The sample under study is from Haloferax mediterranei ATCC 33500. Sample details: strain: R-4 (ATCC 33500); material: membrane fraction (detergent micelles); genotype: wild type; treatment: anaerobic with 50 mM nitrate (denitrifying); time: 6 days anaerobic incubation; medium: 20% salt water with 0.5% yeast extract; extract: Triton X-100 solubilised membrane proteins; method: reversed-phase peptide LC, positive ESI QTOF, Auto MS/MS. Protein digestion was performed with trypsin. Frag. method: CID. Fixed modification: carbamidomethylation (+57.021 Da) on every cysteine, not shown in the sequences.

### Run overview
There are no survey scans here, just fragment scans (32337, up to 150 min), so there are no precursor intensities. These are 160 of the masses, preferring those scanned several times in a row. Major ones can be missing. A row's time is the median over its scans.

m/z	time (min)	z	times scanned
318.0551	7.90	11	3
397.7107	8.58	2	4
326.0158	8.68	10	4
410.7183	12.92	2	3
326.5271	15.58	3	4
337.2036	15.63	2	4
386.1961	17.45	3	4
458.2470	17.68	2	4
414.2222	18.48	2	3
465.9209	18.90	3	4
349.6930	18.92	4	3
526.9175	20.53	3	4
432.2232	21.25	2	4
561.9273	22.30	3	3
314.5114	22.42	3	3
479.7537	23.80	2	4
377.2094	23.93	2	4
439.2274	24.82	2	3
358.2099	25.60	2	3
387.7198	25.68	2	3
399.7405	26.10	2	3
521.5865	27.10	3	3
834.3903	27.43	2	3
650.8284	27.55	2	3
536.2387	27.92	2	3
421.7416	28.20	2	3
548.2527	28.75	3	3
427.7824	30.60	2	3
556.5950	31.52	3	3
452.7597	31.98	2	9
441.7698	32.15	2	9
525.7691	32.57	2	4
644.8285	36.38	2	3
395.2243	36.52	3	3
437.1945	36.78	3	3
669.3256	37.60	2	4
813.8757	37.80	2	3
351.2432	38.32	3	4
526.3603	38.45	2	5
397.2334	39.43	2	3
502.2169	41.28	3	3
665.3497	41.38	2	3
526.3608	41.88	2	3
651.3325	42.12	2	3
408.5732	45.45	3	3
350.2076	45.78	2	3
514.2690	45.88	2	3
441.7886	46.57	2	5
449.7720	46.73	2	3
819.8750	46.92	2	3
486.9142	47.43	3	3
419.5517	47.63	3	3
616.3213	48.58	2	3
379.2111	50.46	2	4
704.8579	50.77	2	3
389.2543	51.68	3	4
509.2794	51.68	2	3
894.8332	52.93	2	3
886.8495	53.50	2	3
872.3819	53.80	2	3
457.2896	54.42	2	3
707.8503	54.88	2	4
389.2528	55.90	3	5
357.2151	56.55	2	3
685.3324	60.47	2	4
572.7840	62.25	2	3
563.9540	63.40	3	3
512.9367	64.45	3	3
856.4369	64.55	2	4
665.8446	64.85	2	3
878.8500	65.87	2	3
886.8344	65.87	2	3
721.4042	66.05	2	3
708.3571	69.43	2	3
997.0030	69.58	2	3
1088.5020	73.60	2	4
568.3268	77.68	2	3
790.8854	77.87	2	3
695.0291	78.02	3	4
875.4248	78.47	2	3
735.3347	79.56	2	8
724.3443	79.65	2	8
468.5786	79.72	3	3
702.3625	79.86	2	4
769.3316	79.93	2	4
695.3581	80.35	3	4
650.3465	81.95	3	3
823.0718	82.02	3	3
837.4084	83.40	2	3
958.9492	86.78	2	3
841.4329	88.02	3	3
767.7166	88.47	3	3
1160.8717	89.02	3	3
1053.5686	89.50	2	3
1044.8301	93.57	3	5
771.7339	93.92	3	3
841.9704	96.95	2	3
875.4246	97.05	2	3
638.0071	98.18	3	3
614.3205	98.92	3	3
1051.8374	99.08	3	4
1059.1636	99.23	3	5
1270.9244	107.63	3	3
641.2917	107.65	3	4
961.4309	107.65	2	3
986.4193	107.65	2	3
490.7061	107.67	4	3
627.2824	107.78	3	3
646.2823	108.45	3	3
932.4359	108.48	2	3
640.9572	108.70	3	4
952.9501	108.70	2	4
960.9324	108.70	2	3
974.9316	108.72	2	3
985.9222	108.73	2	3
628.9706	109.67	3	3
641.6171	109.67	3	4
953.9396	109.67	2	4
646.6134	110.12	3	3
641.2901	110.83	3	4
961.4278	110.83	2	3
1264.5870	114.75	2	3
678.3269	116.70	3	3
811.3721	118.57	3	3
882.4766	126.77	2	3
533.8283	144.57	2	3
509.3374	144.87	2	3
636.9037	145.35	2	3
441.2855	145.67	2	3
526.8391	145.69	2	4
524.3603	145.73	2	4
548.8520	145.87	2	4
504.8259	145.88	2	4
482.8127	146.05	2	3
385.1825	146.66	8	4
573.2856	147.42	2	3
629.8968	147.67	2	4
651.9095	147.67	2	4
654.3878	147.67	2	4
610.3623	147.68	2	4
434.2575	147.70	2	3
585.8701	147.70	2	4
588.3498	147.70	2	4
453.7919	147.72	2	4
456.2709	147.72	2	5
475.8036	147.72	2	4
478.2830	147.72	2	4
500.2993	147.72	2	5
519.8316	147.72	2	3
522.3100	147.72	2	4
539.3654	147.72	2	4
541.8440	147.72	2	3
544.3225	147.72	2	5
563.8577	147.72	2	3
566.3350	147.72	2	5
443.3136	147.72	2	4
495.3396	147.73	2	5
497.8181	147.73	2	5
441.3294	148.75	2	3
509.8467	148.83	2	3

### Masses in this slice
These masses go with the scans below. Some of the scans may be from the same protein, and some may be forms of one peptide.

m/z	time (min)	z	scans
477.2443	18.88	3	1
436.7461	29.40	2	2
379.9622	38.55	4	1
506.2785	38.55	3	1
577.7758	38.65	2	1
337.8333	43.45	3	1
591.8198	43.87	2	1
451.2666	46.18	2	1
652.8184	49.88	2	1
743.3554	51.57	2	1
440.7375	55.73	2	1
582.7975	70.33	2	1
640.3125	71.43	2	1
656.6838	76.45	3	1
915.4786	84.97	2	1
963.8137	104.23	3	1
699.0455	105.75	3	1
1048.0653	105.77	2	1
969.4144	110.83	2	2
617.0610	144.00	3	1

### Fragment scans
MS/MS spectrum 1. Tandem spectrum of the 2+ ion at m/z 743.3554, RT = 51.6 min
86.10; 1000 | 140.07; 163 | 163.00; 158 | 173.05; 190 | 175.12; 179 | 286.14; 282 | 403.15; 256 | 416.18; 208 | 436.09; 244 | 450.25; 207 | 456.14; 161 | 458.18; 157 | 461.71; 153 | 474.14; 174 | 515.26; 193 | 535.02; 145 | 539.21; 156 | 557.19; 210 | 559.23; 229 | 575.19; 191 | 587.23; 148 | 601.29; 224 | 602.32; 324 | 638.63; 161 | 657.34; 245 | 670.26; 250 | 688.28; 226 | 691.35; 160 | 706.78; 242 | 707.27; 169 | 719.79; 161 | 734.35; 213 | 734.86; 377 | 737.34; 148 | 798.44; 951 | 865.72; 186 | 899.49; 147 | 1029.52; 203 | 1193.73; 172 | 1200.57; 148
Fragment assignments:
| m/z | ion |
|---|---|
| 175.12 | y1 |
| 602.32 | y6 |
| 798.44 | y8 |
| 899.49 | y9 |
| 450.25 | y9++ |
| 1200.57 | y12 |
| 657.34 | y13++ |
| 173.05 | b2 |
| 286.14 | b3 |
| 458.18 | b5 |
| 587.23 | b6 |
| 688.28 | b7 |
| 670.26 | b7-H2O |
| 734.35 | precursor-H2O++ |
| 86.10 | L/I immonium |
Proposed sequence: GDIDGETPVGDLAAR
P(correct): 0.90
Also possible: nothing close

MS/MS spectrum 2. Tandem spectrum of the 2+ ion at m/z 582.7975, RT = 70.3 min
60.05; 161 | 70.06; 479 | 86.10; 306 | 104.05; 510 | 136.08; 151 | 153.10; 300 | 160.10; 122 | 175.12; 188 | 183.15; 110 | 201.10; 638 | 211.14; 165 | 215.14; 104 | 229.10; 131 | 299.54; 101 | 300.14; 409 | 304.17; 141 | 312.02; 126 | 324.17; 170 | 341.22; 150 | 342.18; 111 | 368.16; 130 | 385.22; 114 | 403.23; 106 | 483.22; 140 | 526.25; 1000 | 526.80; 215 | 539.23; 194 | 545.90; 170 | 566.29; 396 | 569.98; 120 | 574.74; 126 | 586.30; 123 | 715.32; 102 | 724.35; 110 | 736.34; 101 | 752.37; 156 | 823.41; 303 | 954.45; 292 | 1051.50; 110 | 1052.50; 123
Fragment assignments:
| m/z | ion |
|---|---|
| 175.12 | y1 |
| 304.17 | y2 |
| 403.23 | y3 |
| 566.29 | y4 |
| 752.37 | y5 |
| 823.41 | y6 |
| 954.45 | y7 |
| 1051.50 | y8 |
| 526.25 | y8++ |
| 211.14 | b2 |
| 342.18 | b3 |
| 385.22 | y3-H2O |
| 324.17 | b3-H2O |
| 183.15 | a2 |
| 201.10 | internal-PM-CO |
| 229.10 | internal-PM |
| 300.14 | internal-PMA |
| 70.06 | P immonium |
| 86.10 | L/I immonium |
| 104.05 | M immonium |
| 136.08 | Y immonium |
| 1052.50 | y8 isotope |
Proposed sequence: LPMAWYVER
P(correct): 0.99
Also possible: nothing close

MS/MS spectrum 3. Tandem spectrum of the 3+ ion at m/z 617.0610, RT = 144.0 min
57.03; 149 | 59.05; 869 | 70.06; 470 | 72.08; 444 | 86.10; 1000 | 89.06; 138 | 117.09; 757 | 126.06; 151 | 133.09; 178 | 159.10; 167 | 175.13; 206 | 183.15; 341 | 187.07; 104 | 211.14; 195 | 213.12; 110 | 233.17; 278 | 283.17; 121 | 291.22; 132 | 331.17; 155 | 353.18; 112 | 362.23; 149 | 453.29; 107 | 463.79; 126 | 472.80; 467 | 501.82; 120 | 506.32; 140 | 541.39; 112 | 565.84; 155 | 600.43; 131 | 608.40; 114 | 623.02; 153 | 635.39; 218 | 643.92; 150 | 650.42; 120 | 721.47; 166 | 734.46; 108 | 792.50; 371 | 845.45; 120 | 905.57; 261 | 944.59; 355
Fragment assignments:
| m/z | ion |
|---|---|
| 635.39 | y5 |
| 734.46 | y6 |
| 944.59 | y8 |
| 472.80 | y8++ |
| 211.14 | b2 |
| 650.42 | b7 |
| 721.47 | b8 |
| 792.50 | b9 |
| 905.57 | b10 |
| 463.79 | y8-H2O++ |
| 183.15 | a2 |
| 70.06 | P immonium |
| 72.08 | V immonium |
| 86.10 | L/I immonium |
Proposed sequence: LPVALVGAALPLVSLLFR
P(correct): 0.90
Also possible: nothing close

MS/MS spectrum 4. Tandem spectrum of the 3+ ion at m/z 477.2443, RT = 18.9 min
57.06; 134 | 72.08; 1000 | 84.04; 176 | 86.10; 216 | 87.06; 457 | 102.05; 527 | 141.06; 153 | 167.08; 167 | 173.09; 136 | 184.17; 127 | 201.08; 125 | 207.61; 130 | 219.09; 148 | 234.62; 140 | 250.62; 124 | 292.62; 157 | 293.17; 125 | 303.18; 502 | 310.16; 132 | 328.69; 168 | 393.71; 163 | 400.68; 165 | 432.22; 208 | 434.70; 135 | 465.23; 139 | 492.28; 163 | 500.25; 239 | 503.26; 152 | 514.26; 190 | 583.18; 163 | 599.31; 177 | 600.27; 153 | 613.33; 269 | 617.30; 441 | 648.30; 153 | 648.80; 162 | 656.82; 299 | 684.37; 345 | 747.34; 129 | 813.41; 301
Fragment assignments:
| m/z | ion |
|---|---|
| 303.18 | y2 |
| 432.22 | y3 |
| 503.26 | y4 |
| 617.30 | y5 |
| 613.33 | b5 |
| 684.37 | b6 |
| 813.41 | b7 |
| 207.61 | y3-H2O++ |
| 600.27 | y5-NH3 |
| 400.68 | y7-NH3++ |
| 656.82 | y11-H2O++ |
| 201.08 | internal-EA |
| 72.08 | V immonium |
| 84.04 | E-H2O immonium |
| 86.10 | L/I immonium |
| 87.06 | N immonium |
| 102.05 | E immonium |
Proposed sequence: VDRLEAENAEQR
P(correct): 0.90
Also possible: nothing close

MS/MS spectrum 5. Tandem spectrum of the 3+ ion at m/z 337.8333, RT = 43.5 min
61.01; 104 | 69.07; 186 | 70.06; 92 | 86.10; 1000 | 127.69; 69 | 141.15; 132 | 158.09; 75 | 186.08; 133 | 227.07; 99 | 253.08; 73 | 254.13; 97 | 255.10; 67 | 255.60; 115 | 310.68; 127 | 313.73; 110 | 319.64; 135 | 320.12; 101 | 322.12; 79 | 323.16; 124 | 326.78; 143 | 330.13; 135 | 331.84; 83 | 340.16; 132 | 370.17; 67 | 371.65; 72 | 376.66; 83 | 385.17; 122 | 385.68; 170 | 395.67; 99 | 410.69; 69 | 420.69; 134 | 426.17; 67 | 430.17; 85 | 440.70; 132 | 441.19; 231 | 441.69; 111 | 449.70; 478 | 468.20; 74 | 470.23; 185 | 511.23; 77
Fragment assignments: -
Proposed sequence: no peptide assigned

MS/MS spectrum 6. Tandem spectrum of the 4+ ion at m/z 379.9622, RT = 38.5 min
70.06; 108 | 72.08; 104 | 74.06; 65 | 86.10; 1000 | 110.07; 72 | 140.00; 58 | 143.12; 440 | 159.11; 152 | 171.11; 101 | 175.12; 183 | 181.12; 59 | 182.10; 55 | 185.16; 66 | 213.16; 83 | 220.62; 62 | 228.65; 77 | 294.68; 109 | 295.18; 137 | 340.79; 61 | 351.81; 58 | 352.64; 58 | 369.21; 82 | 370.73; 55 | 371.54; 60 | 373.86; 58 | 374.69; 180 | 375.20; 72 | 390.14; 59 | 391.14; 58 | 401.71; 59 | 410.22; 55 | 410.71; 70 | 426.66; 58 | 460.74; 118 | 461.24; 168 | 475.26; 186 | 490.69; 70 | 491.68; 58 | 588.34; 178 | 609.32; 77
Fragment assignments:
| m/z | ion |
|---|---|
| 175.12 | y1 |
| 374.69 | y6++ |
| 410.22 | y7++ |
| 460.74 | y8++ |
| 609.32 | y11++ |
| 401.71 | y7-NH3++ |
| 369.21 | b4-H2O |
| 70.06 | P immonium |
| 72.08 | V immonium |
| 74.06 | T immonium |
| 86.10 | L/I immonium |
| 110.07 | H immonium |
Proposed sequence: ISVSPLTAPHTTHR
P(correct): 0.90
Also possible: nothing close

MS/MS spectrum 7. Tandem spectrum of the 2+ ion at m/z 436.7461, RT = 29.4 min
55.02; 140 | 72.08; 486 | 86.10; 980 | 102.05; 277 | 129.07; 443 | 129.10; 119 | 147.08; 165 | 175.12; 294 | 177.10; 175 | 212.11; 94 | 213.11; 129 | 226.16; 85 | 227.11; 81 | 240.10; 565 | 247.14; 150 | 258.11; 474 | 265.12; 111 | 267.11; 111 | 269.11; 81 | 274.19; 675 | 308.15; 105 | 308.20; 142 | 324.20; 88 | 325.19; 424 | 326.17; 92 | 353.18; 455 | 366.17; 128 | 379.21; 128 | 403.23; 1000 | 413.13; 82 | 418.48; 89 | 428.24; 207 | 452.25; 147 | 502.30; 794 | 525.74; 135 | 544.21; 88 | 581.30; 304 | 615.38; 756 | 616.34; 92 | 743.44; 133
Fragment assignments:
| m/z | ion |
|---|---|
| 175.12 | y1 |
| 274.19 | y2 |
| 403.23 | y3 |
| 502.30 | y4 |
| 615.38 | y5 |
| 308.20 | y5++ |
| 743.44 | y6 |
| 258.11 | b2 |
| 240.10 | b2-H2O |
| 353.18 | b3-H2O |
| 452.25 | b4-H2O |
| 581.30 | b5-H2O |
| 102.05 | a1 |
| 72.08 | V immonium |
| 86.10 | L/I immonium |
Proposed sequence: EQIVEVR
P(correct): 0.99
Also possible: nothing close

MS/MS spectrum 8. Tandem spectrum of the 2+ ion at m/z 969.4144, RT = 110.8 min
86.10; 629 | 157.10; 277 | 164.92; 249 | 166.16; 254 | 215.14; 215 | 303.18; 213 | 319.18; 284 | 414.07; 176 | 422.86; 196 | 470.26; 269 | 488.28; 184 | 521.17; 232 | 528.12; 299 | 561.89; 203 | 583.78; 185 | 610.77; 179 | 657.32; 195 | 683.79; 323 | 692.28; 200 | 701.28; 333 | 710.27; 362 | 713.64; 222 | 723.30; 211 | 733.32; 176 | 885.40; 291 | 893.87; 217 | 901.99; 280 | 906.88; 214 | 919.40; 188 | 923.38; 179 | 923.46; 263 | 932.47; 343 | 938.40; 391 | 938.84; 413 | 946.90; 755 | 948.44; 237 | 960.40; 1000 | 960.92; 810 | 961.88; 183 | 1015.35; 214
Fragment assignments: -
Proposed sequence: no reliable match

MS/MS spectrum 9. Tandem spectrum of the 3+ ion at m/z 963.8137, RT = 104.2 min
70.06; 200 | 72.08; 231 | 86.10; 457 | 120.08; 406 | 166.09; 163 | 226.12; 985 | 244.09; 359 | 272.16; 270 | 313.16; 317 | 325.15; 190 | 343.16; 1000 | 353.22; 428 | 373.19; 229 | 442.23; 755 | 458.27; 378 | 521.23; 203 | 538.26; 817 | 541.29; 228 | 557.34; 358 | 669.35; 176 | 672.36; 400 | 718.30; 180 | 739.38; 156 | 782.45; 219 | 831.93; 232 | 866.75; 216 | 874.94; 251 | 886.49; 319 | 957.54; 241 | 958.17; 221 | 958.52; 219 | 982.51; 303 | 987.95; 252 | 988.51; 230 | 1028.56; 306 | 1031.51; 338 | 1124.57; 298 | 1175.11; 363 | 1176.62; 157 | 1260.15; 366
Fragment assignments: -
Proposed sequence: none found

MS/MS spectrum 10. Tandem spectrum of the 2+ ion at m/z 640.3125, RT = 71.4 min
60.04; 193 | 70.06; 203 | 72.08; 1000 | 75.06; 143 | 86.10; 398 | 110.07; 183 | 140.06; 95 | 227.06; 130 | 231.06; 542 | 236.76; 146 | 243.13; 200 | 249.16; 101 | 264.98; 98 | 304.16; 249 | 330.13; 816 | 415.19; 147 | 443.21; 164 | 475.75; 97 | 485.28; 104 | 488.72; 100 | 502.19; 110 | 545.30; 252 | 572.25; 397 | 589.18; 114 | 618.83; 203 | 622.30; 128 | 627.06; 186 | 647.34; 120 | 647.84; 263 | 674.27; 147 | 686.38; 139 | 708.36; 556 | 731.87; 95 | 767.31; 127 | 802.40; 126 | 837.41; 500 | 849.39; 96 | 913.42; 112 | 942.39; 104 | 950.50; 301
Fragment assignments:
| m/z | ion |
|---|---|
| 545.30 | y4 |
| 708.36 | y5 |
| 837.41 | y6 |
| 950.50 | y7 |
| 475.75 | y7++ |
| 231.06 | b2 |
| 330.13 | b3 |
| 443.21 | b4 |
| 572.25 | b5 |
| 243.13 | internal-LE |
| 72.08 | V immonium |
| 86.10 | L/I immonium |
Proposed sequence: DDVLEYLQER
P(correct): 0.99
Also possible: nothing close

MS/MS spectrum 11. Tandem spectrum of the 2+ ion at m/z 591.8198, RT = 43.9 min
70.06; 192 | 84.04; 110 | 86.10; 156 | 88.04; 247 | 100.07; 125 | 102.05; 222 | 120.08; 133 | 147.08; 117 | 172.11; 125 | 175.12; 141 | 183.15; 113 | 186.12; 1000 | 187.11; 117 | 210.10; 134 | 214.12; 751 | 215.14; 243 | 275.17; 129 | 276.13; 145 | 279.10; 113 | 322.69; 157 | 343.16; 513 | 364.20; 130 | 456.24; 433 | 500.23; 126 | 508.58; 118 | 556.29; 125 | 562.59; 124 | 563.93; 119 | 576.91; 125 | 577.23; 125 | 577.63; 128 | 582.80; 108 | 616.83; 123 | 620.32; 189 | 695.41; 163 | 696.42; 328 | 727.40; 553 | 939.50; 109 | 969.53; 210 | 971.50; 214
Fragment assignments:
| m/z | ion |
|---|---|
| 727.40 | y7 |
| 969.53 | y9 |
| 214.12 | b2 |
| 343.16 | b3 |
| 456.24 | b4 |
| 186.12 | a2 |
| 70.06 | P immonium |
| 86.10 | L/I immonium |
| 102.05 | E immonium |
Proposed sequence: NVEIPAEPVSK
P(correct): 0.80
Also possible: nothing close

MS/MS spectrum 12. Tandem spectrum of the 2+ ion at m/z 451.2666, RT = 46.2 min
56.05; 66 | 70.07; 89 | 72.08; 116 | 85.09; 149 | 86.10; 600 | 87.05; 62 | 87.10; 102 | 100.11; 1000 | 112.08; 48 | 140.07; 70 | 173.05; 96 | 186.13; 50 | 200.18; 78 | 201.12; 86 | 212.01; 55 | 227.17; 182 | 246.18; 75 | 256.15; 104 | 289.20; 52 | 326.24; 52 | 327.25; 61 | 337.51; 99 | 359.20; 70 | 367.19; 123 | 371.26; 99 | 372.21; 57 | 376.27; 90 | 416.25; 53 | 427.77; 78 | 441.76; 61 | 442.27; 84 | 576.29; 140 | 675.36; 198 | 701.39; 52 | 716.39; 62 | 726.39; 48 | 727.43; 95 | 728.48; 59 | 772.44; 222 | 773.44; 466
Fragment assignments:
| m/z | ion |
|---|---|
| 576.29 | y4 |
| 675.36 | y5 |
| 227.17 | b2 |
| 326.24 | b3 |
| 727.43 | b6 |
| 442.27 | precursor-H2O++ |
| 72.08 | V immonium |
| 86.10 | L/I immonium |
| 87.10 | L/I immonium isotope |
Proposed sequence: LLVCQIR
P(correct): 0.90
Also possible: nothing close

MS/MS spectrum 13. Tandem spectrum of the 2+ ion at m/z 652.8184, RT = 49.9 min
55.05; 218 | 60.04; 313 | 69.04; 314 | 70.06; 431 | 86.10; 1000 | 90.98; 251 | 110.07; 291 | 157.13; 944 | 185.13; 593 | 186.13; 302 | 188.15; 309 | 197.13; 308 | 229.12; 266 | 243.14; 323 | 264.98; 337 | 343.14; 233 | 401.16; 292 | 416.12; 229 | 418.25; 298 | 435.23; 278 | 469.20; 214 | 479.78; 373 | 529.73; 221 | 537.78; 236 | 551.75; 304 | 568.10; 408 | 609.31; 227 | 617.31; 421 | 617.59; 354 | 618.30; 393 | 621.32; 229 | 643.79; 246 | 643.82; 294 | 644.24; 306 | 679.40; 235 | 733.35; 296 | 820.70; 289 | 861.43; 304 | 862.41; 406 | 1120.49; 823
Fragment assignments:
| m/z | ion |
|---|---|
| 861.43 | y7 |
| 1120.49 | y10 |
| 617.31 | y11++ |
| 185.13 | b2 |
| 551.75 | y10-H2O++ |
| 157.13 | a2 |
| 643.82 | precursor-H2O++ |
| 86.10 | L/I immonium |
Proposed sequence: ALSGDDTLDLER
P(correct): 0.90
Also possible: nothing close

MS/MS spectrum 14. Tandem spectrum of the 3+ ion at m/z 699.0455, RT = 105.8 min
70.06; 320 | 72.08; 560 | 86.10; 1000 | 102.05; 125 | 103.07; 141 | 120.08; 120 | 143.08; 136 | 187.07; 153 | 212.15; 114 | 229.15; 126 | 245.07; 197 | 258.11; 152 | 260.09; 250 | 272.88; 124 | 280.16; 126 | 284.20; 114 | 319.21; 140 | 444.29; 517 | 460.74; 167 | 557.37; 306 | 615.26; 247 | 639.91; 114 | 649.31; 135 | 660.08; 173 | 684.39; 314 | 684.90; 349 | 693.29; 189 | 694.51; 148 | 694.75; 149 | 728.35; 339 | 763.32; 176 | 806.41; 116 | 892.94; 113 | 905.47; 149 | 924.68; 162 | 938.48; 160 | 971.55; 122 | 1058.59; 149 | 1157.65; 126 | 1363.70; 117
Fragment assignments:
| m/z | ion |
|---|---|
| 444.29 | y4 |
| 557.37 | y5 |
| 971.55 | y9 |
| 1058.59 | y10 |
| 1157.65 | y11 |
| 684.39 | y13++ |
| 245.07 | b2 |
| 615.26 | b5 |
| 728.35 | b6 |
| 938.48 | b8 |
| 258.11 | internal-EQ |
| 260.09 | internal-SGD |
| 284.20 | internal-LIG |
| 70.06 | P immonium |
| 72.08 | V immonium |
| 86.10 | L/I immonium |
| 684.90 | y13++ isotope |
Proposed sequence: EDIEQIPLVSGDELIGIVR
P(correct): 0.90
Also possible: nothing close

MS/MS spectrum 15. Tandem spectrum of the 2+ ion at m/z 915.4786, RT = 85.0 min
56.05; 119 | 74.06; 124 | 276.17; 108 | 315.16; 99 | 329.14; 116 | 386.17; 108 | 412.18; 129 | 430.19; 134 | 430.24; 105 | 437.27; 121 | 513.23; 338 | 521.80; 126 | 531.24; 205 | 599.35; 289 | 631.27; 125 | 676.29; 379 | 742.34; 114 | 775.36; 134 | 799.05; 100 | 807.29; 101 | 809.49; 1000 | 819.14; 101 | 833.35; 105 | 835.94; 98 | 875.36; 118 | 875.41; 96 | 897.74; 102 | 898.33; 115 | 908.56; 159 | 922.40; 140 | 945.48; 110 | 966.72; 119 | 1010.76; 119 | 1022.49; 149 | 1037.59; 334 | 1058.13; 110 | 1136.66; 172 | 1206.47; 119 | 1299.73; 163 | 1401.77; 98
Fragment assignments:
| m/z | ion |
|---|---|
| 599.35 | y5 |
| 809.49 | y7 |
| 908.56 | y8 |
| 1037.59 | y9 |
| 1136.66 | y10 |
| 1299.73 | y11 |
| 329.14 | b3 |
| 430.19 | b4 |
| 531.24 | b5 |
| 922.40 | b8 |
| 412.18 | b4-H2O |
| 513.23 | b5-H2O |
| 676.29 | b6-H2O |
| 775.36 | b7-H2O |
| 74.06 | T immonium |
Proposed sequence: DVNTTYVEVPLPVVER
P(correct): 0.90
Also possible: nothing close

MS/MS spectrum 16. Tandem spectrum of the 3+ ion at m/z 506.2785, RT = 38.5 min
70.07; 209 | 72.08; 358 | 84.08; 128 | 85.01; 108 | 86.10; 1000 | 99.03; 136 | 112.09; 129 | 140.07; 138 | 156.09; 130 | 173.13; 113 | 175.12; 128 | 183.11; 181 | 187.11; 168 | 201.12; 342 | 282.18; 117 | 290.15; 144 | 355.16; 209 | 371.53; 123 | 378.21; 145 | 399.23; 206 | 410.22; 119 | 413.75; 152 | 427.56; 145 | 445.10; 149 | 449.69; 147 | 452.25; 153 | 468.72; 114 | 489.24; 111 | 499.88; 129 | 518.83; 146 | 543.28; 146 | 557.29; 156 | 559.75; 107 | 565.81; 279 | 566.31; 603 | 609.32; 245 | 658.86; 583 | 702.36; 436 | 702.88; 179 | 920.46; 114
Same neutral mass as scan 6, at another charge and at about the same time. Shared peaks include that scan's y1, y7++ and y11++.
Fragment assignments:
| m/z | ion |
|---|---|
| 175.12 | y1 |
| 410.22 | y7++ |
| 920.46 | y8 |
| 565.81 | y10++ |
| 609.32 | y11++ |
| 658.86 | y12++ |
| 702.36 | y13++ |
| 201.12 | b2 |
| 557.29 | y10-NH3++ |
| 183.11 | b2-H2O |
| 282.18 | b3-H2O |
| 173.13 | a2 |
| 187.11 | internal-SV |
| 70.07 | P immonium |
| 72.08 | V immonium |
| 86.10 | L/I immonium |
| 112.09 | R-NH3 immonium |
Proposed sequence: ISVSPLTAPHTTHR
P(correct): 0.99
Also possible: nothing close

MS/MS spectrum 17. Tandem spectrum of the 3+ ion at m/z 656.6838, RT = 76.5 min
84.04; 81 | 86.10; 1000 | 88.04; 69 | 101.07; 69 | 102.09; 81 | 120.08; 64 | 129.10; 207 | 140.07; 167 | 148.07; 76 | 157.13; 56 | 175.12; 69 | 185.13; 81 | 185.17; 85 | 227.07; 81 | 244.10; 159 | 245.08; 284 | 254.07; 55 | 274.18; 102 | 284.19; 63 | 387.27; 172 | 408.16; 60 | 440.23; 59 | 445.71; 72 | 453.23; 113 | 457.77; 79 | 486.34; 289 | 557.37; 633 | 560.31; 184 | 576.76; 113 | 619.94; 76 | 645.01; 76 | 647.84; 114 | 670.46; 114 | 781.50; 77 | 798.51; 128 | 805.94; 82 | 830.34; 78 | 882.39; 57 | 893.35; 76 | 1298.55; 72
Fragment assignments:
| m/z | ion |
|---|---|
| 175.12 | y1 |
| 274.18 | y2 |
| 387.27 | y3 |
| 486.34 | y4 |
| 557.37 | y5 |
| 670.46 | y6 |
| 798.51 | y7 |
| 805.94 | y14++ |
| 245.08 | b2 |
| 1298.55 | b11 |
| 781.50 | y7-NH3 |
| 227.07 | b2-H2O |
| 453.23 | b4-H2O |
| 576.76 | b10-H2O++ |
| 86.10 | L/I immonium |
| 88.04 | D immonium |
| 101.07 | Q immonium |
Proposed sequence: EDLIKDPDEDQLAVLVR
P(correct): 0.99
Also possible: nothing close

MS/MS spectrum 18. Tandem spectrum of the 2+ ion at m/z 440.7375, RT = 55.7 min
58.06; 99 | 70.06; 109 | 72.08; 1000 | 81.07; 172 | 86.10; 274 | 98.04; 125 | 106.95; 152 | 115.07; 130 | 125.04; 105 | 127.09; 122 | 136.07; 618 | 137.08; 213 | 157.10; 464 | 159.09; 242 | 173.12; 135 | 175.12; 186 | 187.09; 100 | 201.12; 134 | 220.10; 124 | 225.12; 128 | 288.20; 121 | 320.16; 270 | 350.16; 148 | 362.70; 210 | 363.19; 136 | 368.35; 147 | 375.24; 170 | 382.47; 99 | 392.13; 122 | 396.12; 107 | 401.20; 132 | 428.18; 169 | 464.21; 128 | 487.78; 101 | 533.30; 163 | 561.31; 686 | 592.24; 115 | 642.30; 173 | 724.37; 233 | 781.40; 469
Fragment assignments:
| m/z | ion |
|---|---|
| 175.12 | y1 |
| 288.20 | y2 |
| 375.24 | y3 |
| 561.31 | y4 |
| 724.37 | y5 |
| 362.70 | y5++ |
| 781.40 | y6 |
| 157.10 | b2 |
| 320.16 | b3 |
| 201.12 | internal-SL |
| 72.08 | V immonium |
| 86.10 | L/I immonium |
| 136.07 | Y immonium |
| 159.09 | W immonium |
Proposed sequence: VGYWSLR
P(correct): 0.99
Also possible: nothing close

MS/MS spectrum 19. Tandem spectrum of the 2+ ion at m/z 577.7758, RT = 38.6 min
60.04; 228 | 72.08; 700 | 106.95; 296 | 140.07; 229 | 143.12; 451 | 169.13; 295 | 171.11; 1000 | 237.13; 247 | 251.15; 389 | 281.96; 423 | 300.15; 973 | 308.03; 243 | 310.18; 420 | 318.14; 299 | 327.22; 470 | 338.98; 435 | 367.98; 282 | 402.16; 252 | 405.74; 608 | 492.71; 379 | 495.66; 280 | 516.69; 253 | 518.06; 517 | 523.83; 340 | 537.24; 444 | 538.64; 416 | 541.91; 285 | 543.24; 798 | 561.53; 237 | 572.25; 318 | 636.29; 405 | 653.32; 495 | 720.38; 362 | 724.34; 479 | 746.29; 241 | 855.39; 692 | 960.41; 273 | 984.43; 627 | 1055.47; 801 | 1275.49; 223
Fragment assignments:
| m/z | ion |
|---|---|
| 310.18 | y2 |
| 653.32 | y5 |
| 724.34 | y6 |
| 855.39 | y7 |
| 984.43 | y8 |
| 492.71 | y8++ |
| 1055.47 | y9 |
| 171.11 | b2 |
| 300.15 | b3 |
| 746.29 | b7 |
| 636.29 | y5-NH3 |
| 143.12 | a2 |
| 72.08 | V immonium |
Proposed sequence: VAEMAEDVYK
P(correct): 0.99
Also possible: nothing close

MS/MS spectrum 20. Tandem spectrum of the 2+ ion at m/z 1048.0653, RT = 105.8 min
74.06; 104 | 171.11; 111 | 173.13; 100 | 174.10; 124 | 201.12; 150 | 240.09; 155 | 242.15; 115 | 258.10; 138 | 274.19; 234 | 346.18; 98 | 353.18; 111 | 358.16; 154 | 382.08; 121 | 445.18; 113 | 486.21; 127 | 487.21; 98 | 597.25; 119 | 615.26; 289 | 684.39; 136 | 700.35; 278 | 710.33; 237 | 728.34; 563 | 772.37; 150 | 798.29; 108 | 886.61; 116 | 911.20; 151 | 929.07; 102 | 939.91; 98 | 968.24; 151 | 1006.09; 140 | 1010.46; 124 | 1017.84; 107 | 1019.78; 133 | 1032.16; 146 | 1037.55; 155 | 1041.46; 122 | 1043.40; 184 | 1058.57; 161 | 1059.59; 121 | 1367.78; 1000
The same neutral mass as scan 14, in a different charge state and at about the same time. The peaks in common include that scan's b5, b6, y10 and y13++.
Fragment assignments:
| m/z | ion |
|---|---|
| 274.19 | y2 |
| 1058.57 | y10 |
| 1367.78 | y13 |
| 684.39 | y13++ |
| 358.16 | b3 |
| 487.21 | b4 |
| 615.26 | b5 |
| 728.34 | b6 |
| 1037.55 | b9 |
| 597.25 | b5-H2O |
| 710.33 | b6-H2O |
| 700.35 | a6 |
| 486.21 | internal-DIEQ |
Proposed sequence: EDIEQIPLVSGDELIGIVR
P(correct): 0.90
Also possible: nothing close

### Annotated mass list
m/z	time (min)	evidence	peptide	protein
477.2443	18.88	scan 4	VDRLEAENAEQR	Uncharacterized protein (I3R4Q2)
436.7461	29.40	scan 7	EQIVEVR	Uncharacterized protein (I3R4Q2)
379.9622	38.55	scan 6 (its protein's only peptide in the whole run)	ISVSPLTAPHTTHR	surE (rests on one peptide)
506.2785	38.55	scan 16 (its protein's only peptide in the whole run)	ISVSPLTAPHTTHR	surE (rests on one peptide)
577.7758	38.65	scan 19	VAEMAEDVYK	Uncharacterized protein (I3R4Q2)
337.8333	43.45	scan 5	unknown	-
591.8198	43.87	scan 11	NVEIPAEPVSK (uncertain)	CBS domain-containing protein (I3R0N9), if the peptide is right
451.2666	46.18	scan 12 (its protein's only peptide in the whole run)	LLVCQIR	lanM (rests on one peptide)
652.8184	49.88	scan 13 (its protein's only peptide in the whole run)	ALSGDDTLDLER	spoVR (rests on one peptide)
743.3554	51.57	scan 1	GDIDGETPVGDLAAR	CBS domain-containing protein (I3R0N9)
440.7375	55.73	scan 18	VGYWSLR	Dolichyl-phosphate-mannose-protein mannosyltransferase (I3R4U0)
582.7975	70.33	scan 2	LPMAWYVER	Dolichyl-phosphate-mannose-protein mannosyltransferase (I3R4U0)
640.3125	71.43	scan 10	DDVLEYLQER	CBS domain-containing protein (I3R0N9)
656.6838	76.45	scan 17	EDLIKDPDEDQLAVLVR	CBS domain-containing protein (I3R0N9)
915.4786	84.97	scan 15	DVNTTYVEVPLPVVER	CBS domain-containing protein (I3R0N9)
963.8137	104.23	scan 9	unknown	-
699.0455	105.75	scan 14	EDIEQIPLVSGDELIGIVR	CBS domain-containing protein (I3R0N9)
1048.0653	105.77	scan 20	EDIEQIPLVSGDELIGIVR	CBS domain-containing protein (I3R0N9)
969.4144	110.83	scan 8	unknown	-
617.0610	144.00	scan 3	LPVALVGAALPLVSLLFR	Dolichyl-phosphate-mannose-protein mannosyltransferase (I3R4U0)

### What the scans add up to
- Scans 1, 10, 14, 15, 17 and 20: 5 peptides of CBS domain-containing protein (HFX_0056, I3R0N9). These scans cover residues 23-32, 56-72, 122-152 and 256-274 of its 284 residues. Scan 11 may belong here too.
- Scans 2, 3 and 18: 3 peptides of Dolichyl-phosphate-mannose-protein mannosyltransferase (HFX_1543, I3R4U0). These scans cover residues 44-50, 88-105 and 478-486 of its 547 residues.
- Scans 4, 7 and 19: 3 peptides of Uncharacterized protein (HFX_1505, I3R4Q2). These scans cover residues 13-22, 29-35 and 45-56 of its 112 residues.